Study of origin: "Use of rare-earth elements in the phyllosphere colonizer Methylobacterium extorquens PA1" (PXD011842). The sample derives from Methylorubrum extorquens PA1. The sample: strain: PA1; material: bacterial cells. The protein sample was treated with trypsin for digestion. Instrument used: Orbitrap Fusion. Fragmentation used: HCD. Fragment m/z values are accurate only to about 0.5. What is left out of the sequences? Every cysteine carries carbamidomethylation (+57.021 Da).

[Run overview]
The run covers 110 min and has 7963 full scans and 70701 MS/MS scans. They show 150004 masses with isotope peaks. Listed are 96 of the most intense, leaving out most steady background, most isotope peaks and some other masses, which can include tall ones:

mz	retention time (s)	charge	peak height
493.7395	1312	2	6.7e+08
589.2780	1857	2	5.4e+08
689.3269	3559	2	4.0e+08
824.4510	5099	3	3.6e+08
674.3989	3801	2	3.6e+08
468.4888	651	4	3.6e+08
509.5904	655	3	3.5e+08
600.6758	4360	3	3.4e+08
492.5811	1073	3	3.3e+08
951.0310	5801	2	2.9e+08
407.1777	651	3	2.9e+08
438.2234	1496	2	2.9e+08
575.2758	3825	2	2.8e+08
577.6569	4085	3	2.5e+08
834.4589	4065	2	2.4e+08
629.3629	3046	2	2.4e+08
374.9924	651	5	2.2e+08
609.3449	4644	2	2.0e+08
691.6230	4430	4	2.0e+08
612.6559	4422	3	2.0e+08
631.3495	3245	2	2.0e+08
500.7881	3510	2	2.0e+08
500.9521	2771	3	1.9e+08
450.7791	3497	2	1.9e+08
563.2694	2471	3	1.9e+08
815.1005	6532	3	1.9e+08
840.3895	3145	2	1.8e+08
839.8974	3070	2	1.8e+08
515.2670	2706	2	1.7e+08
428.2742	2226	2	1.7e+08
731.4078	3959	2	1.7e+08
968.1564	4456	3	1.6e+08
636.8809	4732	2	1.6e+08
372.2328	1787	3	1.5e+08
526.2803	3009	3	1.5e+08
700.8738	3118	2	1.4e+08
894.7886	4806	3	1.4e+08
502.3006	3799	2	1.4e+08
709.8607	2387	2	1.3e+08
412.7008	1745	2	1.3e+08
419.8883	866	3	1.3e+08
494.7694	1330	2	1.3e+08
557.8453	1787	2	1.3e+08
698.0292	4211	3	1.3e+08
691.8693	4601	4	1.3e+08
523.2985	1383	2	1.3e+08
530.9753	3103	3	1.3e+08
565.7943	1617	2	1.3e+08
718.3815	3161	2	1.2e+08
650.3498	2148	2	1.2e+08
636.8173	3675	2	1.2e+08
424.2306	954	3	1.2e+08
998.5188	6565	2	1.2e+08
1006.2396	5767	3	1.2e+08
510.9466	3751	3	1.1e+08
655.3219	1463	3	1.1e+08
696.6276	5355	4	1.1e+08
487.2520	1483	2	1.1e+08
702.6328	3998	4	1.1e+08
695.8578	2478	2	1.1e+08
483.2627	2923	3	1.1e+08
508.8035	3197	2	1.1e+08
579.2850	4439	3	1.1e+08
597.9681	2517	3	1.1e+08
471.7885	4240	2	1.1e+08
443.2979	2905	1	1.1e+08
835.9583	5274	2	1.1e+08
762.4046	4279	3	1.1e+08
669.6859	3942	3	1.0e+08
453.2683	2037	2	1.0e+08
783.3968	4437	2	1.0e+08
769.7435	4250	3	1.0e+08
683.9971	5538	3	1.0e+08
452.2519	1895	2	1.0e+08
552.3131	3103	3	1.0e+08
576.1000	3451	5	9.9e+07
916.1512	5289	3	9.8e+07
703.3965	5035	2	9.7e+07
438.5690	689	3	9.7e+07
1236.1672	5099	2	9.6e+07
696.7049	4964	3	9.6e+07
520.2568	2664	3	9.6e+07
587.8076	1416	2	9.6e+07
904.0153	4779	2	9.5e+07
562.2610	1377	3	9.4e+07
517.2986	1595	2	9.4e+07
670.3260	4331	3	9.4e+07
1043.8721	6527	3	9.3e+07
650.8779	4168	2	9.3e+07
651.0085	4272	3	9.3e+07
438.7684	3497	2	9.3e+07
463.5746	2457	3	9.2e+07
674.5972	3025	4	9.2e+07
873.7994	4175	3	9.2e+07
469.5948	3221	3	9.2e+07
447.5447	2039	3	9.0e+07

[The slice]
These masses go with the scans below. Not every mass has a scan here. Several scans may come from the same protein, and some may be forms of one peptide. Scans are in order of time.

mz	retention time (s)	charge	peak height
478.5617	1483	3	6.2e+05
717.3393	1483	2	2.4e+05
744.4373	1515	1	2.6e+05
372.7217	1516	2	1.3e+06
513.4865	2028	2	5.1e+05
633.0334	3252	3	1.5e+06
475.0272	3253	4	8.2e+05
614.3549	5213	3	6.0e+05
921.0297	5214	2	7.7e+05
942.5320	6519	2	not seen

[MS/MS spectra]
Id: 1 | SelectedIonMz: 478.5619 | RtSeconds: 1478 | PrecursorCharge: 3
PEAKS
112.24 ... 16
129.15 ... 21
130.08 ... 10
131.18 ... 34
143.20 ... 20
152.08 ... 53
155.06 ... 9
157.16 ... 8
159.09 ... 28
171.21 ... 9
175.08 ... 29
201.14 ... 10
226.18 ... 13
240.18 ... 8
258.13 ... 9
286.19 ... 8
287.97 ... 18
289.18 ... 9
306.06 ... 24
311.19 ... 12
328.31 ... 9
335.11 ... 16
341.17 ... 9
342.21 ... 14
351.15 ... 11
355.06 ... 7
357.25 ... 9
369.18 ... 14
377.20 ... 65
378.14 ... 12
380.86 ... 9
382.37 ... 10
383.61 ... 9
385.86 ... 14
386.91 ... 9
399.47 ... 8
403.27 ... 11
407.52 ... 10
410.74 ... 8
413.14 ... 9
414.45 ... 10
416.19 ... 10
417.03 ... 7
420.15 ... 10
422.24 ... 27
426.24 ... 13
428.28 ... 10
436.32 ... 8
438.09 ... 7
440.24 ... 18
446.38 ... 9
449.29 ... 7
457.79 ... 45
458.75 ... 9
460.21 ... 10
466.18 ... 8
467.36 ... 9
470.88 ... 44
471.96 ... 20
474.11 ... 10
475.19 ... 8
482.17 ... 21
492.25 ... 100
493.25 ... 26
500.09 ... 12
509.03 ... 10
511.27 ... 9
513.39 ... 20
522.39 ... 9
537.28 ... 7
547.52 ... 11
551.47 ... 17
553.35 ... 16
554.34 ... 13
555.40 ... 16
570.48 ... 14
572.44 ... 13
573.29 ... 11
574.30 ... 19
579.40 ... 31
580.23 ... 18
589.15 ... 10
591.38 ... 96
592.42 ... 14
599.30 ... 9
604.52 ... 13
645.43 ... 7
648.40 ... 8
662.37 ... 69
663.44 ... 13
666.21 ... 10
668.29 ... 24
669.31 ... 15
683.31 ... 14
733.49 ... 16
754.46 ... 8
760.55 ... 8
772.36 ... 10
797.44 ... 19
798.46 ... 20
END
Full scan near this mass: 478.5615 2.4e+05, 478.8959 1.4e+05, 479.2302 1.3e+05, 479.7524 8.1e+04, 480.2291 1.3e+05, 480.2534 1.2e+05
Assignment: EKEADQAAVDAMR, probability 99%
Source protein: Fructose-1,6-bisphosphatase (glpX, A0A1S1NZH6, Methylorubrum extorquens)
Annotated peaks: 175.08: y1 +R, 377.20: y3 +AM, 492.25: y4 +D, 591.38: y5 +V, 662.37: y6 +A, 258.13: b2 +EK, 351.15: b6^2, 772.36: b7 +A, 157.16: y1-H2O, 574.30: y5-NH3, 240.18: b2-H2O, 369.18: b3-H2O, 440.24: b4-H2O, 422.24: b8^2 or y8-H2O^2, 378.14: y3 M+1, 493.25: y4 M+1, 592.42: y5 M+1, 663.44: y6 M+1

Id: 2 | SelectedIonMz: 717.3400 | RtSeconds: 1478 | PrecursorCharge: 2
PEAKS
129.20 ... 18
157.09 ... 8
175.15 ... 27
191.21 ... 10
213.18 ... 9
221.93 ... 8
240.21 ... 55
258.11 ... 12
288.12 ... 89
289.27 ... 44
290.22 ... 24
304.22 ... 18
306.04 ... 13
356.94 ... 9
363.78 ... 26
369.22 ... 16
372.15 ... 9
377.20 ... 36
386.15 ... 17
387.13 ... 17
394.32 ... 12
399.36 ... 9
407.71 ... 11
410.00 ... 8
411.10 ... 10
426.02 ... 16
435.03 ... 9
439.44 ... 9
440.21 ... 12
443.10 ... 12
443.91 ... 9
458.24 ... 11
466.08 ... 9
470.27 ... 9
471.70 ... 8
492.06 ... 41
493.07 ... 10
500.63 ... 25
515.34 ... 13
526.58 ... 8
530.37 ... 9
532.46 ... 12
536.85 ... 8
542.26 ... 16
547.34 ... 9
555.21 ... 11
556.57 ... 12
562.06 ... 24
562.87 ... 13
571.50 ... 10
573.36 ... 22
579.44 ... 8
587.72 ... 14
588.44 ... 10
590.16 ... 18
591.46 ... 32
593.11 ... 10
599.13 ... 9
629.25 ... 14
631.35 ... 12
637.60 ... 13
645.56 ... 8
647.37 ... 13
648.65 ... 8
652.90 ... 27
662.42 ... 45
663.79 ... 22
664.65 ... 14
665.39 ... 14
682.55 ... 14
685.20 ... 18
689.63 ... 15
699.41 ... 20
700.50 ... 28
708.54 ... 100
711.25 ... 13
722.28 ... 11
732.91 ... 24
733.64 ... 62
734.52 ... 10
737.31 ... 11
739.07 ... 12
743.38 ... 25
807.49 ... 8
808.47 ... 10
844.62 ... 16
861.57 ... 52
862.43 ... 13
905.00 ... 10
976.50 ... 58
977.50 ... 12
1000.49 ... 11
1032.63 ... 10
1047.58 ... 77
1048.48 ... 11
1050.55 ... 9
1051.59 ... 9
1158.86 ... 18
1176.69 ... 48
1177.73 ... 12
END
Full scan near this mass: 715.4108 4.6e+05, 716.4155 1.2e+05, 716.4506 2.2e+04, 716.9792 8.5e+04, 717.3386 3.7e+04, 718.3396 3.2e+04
Same neutral mass as scan 1, in a different charge state and at about the same time. Shared peaks include that scan's b2, y1, y3, y4, y5 and y6.
Assignment: EKEADQAAVDAMR, probability 99%
Source protein: Fructose-1,6-bisphosphatase (glpX, A0A1S1NZH6, Methylorubrum extorquens)
Annotated peaks: 175.15: y1 +R, 377.20: y3 +AM, 492.06: y4 +D, 591.46: y5 +V, 662.42: y6 +A, 733.64: y7 +A, 861.57: y8 +Q, 976.50: y9 +D, 1047.58: y10 +A, 1176.69: y11 +E, 258.11: b2 +EK, 387.13: b3 +E, 458.24: b4 +A, 573.36: b5 +D, 288.12: y2-H2O, 240.21: b2-H2O, 369.22: b3-H2O, 440.21: b4-H2O, 555.21: b5-H2O, 708.54: prec-H2O^2, 493.07: y4 M+1, 734.52: y7 M+1, 862.43: y8 M+1, 977.50: y9 M+1, 1048.48: y10 M+1, 1177.73: y11 M+1

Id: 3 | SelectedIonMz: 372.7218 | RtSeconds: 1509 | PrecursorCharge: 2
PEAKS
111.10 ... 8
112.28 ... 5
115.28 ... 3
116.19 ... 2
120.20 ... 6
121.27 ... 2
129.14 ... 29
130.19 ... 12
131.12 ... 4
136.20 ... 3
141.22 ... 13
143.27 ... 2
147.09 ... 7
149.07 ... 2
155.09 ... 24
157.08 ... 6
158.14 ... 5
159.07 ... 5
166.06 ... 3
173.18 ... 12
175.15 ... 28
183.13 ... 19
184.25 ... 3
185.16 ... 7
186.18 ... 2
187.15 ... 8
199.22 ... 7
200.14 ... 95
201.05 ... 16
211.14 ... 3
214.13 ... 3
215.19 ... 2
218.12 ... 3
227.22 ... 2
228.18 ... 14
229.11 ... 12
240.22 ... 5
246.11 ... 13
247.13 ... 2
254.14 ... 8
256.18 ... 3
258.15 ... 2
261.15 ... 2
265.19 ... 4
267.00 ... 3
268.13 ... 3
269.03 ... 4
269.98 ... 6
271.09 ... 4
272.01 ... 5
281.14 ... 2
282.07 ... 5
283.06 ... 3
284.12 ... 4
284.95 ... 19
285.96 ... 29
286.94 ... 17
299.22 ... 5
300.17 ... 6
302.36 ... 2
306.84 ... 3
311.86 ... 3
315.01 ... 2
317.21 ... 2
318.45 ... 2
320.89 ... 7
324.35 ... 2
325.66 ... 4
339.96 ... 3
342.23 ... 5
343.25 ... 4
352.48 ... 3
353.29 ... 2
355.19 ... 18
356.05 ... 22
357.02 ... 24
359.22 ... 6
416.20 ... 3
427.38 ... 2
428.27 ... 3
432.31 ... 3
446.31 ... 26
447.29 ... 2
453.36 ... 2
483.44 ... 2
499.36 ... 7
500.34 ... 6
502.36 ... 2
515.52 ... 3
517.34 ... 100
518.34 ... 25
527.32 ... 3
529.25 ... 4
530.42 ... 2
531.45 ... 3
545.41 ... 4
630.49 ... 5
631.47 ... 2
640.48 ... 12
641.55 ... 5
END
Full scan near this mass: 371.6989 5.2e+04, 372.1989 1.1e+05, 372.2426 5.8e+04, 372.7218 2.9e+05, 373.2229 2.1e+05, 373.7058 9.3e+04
Assignment: NIASLAR, probability 95%
Source protein: Fructose-1,6-bisphosphatase (glpX, A0A1S1NZH6, Methylorubrum extorquens)
Annotated peaks: 175.15: y1 +R, 246.11: y2 +A, 359.22: y3 +L, 446.31: y4 +S, 517.34: y5 +A, 630.49: y6 +I, 228.18: b2 +NI, 299.22: b3 +A, 428.27: y4-H2O, 211.14: b2-NH3, 281.14: b3-H2O, 200.14: a2, 447.29: y4 M+1, 518.34: y5 M+1, 631.47: y6 M+1

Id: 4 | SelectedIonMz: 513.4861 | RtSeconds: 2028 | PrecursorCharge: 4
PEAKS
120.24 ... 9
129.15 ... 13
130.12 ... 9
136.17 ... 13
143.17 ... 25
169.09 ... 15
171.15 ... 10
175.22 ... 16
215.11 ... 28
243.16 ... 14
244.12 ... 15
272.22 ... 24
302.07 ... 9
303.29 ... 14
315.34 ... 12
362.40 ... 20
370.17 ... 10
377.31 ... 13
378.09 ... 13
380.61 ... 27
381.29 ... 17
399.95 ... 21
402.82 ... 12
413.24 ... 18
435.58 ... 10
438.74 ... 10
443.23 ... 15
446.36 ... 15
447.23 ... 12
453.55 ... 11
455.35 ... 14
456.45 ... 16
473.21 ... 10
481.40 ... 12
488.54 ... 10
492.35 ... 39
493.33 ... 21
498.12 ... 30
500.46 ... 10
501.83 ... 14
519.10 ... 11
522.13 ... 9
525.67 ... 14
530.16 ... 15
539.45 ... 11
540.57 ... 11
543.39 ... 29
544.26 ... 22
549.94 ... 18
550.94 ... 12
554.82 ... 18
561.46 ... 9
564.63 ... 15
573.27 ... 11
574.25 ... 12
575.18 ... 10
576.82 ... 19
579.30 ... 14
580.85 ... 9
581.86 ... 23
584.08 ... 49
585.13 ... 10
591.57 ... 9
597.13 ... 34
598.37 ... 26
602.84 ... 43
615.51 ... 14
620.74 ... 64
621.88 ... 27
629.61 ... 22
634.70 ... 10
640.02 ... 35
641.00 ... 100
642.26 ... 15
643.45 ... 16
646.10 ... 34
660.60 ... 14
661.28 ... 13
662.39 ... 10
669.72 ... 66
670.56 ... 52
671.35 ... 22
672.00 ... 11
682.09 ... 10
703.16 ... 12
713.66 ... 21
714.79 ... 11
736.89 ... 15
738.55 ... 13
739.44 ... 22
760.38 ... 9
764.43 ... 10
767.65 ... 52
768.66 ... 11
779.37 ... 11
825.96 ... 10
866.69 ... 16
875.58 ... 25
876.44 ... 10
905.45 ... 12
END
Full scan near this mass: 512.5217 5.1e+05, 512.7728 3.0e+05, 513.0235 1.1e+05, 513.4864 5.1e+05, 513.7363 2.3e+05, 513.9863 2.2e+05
Assignment: MGITDPNRKYDMHDMAR, probability 95%
Source protein: Fructose-1,6-bisphosphatase (glpX, A0A1S1NZH6, Methylorubrum extorquens)
Annotated peaks: 175.22: y1 +R, 377.31: y3 +MA, 492.35: y4 +D, 629.61: y5 +H, 760.38: y6 +M, 584.08: y9^2 +KYD, 767.65: y12^2 +PNR, 641.00: y16^3, 615.51: b6, 602.84: b15^3, 875.58: y7 or y14^2, 136.17: immonium Y

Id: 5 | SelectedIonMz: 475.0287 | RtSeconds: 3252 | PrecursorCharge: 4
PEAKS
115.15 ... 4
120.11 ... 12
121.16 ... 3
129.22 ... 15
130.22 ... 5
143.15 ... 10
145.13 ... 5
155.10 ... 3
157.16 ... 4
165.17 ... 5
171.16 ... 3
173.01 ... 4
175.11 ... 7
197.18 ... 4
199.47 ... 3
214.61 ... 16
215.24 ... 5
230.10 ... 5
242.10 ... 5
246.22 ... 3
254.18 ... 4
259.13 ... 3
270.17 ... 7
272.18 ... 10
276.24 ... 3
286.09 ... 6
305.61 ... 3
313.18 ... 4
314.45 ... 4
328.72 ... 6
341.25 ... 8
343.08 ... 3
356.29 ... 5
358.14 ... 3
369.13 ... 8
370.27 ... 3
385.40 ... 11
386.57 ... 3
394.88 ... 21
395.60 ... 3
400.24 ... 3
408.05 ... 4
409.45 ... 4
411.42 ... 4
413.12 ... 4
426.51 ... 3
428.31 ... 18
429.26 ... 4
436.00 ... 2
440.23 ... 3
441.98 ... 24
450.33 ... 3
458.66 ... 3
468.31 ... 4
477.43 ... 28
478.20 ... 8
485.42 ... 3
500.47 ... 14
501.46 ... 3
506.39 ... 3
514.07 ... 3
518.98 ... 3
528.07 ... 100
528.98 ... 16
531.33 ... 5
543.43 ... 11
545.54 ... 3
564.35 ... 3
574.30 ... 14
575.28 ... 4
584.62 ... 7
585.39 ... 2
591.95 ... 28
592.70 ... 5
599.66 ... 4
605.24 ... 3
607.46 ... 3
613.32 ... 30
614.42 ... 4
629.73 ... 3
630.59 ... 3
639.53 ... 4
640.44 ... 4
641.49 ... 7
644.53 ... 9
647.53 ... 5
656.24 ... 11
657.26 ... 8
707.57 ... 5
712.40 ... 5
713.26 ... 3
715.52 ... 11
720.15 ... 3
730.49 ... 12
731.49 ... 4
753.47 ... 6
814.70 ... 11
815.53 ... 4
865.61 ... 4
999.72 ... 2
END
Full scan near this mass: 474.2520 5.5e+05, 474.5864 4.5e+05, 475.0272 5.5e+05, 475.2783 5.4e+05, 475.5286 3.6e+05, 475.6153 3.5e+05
Assignment: AKGVETSGITAIILDRPR, probability 99%
Source protein: Fructose-1,6-bisphosphatase (glpX, A0A1S1NZH6, Methylorubrum extorquens)
Annotated peaks: 175.11: y1 +R, 272.18: y2 +P, 428.31: y3 +R, 214.61: y3^2, 543.43: y4 +D, 385.40: y6^2 +IL, 441.98: y7^2 +I, 477.43: y8^2 +A, 528.07: y9^2 +T, 129.22: b3^2 +AKG, 356.29: b4 +V, 485.42: b5 +E, 730.49: b8 +TSG, 429.26: y3 M+1, 731.49: b8 M+1

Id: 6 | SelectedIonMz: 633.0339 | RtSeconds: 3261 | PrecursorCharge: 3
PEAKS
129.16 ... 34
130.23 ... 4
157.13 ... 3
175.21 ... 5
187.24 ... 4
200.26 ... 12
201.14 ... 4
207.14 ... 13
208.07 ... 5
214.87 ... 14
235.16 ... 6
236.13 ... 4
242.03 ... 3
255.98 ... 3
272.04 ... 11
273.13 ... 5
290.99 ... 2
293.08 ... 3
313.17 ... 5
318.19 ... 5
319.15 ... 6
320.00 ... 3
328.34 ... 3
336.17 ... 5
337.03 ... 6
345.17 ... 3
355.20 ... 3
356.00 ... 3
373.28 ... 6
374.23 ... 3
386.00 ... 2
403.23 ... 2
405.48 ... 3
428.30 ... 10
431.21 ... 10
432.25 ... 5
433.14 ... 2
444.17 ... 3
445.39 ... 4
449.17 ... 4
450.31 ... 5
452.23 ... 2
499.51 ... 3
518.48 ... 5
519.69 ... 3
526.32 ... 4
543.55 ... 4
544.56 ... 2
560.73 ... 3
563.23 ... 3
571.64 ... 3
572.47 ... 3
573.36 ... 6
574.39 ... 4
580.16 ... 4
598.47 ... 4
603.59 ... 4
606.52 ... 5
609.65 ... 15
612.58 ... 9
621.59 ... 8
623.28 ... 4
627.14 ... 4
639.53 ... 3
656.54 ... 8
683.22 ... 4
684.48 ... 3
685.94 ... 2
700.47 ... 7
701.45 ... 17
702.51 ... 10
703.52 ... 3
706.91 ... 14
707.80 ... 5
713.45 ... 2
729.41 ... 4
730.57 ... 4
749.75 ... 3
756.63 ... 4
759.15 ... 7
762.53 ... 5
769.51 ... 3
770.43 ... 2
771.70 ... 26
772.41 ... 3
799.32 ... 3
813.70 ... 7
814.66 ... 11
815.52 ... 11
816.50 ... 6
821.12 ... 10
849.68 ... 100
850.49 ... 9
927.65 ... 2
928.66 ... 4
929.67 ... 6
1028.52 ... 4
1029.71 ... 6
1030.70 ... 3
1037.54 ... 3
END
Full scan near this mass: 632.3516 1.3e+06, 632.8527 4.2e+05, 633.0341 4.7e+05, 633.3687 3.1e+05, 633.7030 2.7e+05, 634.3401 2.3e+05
Same neutral mass as scan 5, in a different charge state and at about the same time. The peaks in common include that scan's b3^2, b8, y1, y2, y3 and y3^2.
Assignment: AKGVETSGITAIILDRPR, probability 99%
Source protein: Fructose-1,6-bisphosphatase (glpX, A0A1S1NZH6, Methylorubrum extorquens)
Annotated peaks: 175.21: y1 +R, 272.04: y2 +P, 428.30: y3 +R, 214.87: y3^2, 769.51: y6 +ILD, 706.91: y13^2, 771.70: y14^2 +E, 821.12: y15^2 +V, 849.68: y16^2 +G, 609.65: y17^3 +K, 200.26: b2 +AK, 129.16: b3^2 +G, 730.57: b8, 621.59: b13^2, 612.58: b13-H2O^2

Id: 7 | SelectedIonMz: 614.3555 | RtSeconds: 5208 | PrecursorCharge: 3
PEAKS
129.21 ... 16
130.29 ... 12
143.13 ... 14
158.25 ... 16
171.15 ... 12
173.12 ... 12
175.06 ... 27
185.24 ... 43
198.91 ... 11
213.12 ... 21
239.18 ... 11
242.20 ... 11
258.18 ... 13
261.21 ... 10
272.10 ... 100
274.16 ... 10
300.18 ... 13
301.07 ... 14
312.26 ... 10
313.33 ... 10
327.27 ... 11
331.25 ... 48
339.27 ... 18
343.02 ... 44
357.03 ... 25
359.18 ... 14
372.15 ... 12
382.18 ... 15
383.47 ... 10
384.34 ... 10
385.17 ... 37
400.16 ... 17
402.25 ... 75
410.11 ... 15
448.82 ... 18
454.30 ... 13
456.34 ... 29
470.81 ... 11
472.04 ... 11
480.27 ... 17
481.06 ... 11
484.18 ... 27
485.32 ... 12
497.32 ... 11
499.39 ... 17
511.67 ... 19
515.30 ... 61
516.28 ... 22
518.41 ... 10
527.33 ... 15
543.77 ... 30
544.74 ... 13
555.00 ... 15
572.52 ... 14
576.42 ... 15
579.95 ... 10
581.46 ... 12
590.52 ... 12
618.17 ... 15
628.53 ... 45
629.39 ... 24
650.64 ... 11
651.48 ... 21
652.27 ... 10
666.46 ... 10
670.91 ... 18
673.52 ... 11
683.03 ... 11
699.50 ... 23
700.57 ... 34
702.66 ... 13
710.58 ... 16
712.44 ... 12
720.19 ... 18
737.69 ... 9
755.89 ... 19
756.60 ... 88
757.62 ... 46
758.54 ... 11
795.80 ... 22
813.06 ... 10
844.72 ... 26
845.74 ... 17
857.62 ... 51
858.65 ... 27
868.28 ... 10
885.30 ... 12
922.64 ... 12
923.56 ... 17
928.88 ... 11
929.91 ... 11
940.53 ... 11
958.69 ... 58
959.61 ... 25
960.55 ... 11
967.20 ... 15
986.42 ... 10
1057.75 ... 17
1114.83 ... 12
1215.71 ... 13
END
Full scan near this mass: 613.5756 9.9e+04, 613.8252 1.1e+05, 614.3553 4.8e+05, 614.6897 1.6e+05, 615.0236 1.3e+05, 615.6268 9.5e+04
Assignment: GDVIVAATGVTTGALLAGVR, probability 99%
Source protein: Fructose-1,6-bisphosphatase (glpX, A0A1S1NZH6, Methylorubrum extorquens)
Annotated peaks: 175.06: y1 +R, 274.16: y2 +V, 331.25: y3 +G, 402.25: y4 +A, 515.30: y5 +L, 628.53: y6 +L, 699.50: y7 +A, 756.60: y8 +G, 857.62: y9 +T, 958.69: y10 +T, 1057.75: y11 +V, 1114.83: y12 +G, 1215.71: y13 +T, 173.12: b2 +GD, 272.10: b3 +V, 385.17: b4 +I, 755.89: b17^2, 497.32: y5-H2O, 516.28: y5 M+1, 629.39: y6 M+1, 757.62: y8 M+1, 858.65: y9 M+1, 959.61: y10 M+1

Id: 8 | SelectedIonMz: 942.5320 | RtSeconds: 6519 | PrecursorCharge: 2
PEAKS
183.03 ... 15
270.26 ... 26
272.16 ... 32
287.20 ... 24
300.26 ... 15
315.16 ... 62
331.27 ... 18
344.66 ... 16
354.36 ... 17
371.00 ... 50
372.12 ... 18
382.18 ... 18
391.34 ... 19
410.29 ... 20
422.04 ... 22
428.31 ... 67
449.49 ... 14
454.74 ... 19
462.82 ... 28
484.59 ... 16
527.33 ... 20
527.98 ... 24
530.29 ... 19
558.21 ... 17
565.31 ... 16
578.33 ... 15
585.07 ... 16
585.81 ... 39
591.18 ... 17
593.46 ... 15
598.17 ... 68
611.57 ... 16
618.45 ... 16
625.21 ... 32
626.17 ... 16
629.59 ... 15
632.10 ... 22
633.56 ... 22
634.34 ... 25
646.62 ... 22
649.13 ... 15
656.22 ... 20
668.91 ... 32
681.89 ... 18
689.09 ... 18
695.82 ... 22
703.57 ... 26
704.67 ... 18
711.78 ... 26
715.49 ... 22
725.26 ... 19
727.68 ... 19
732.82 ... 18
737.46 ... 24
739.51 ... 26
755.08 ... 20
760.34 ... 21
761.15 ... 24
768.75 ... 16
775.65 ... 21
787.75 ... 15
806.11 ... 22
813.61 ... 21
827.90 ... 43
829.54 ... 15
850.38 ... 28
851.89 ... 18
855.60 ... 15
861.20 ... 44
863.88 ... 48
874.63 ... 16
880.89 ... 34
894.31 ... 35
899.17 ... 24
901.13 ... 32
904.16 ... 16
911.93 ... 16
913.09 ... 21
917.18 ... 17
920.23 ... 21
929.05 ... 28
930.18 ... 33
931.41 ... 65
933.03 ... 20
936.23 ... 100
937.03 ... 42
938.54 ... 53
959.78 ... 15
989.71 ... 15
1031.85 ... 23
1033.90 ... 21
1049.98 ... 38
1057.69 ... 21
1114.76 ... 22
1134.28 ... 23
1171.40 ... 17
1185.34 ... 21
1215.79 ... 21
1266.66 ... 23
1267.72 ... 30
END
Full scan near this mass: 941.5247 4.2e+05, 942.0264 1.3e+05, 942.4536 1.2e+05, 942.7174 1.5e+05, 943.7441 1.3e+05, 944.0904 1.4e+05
Assignment: [+43.0058]-GDVIVAATGVTTGALLAGVR, probability 40%
Source protein: Fructose-1,6-bisphosphatase (glpX, A0A1S1NZH6, Methylorubrum extorquens), if the peptide is right
Annotated peaks: 331.27: y3 +GVR, 1057.69: y11, 1114.76: y12 +G, 1215.79: y13 +T, 315.16: b3 +[+43.0058]-GDV, 428.31: b4 +I, 527.33: b5 +V, 598.17: b6 +A, 739.51: y8-NH3, 410.29: b4-H2O, 287.20: a3

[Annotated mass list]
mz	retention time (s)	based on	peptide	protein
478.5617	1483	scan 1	EKEADQAAVDAMR	glpX
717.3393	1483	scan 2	EKEADQAAVDAMR	glpX
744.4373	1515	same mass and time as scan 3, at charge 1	NIASLAR	glpX
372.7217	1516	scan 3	NIASLAR	glpX
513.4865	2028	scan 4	MGITDPNRKYDMHDMAR	glpX
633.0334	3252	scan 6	AKGVETSGITAIILDRPR	glpX
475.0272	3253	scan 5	AKGVETSGITAIILDRPR	glpX
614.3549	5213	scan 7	GDVIVAATGVTTGALLAGVR	glpX
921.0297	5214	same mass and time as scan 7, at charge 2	GDVIVAATGVTTGALLAGVR	glpX
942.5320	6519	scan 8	[+43.0058]-GDVIVAATGVTTGALLAGVR (only a guess)	glpX, if the peptide is right

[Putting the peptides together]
- Scans 1, 2, 3, 4, 5, 6 and 7: 5 peptides of Fructose-1,6-bisphosphatase (glpX, A0A1S1NZH6, Methylorubrum extorquens). These scans cover residues 41-53, 155-179 and 260-296 of its 331 residues. Scan 8 may belong here too.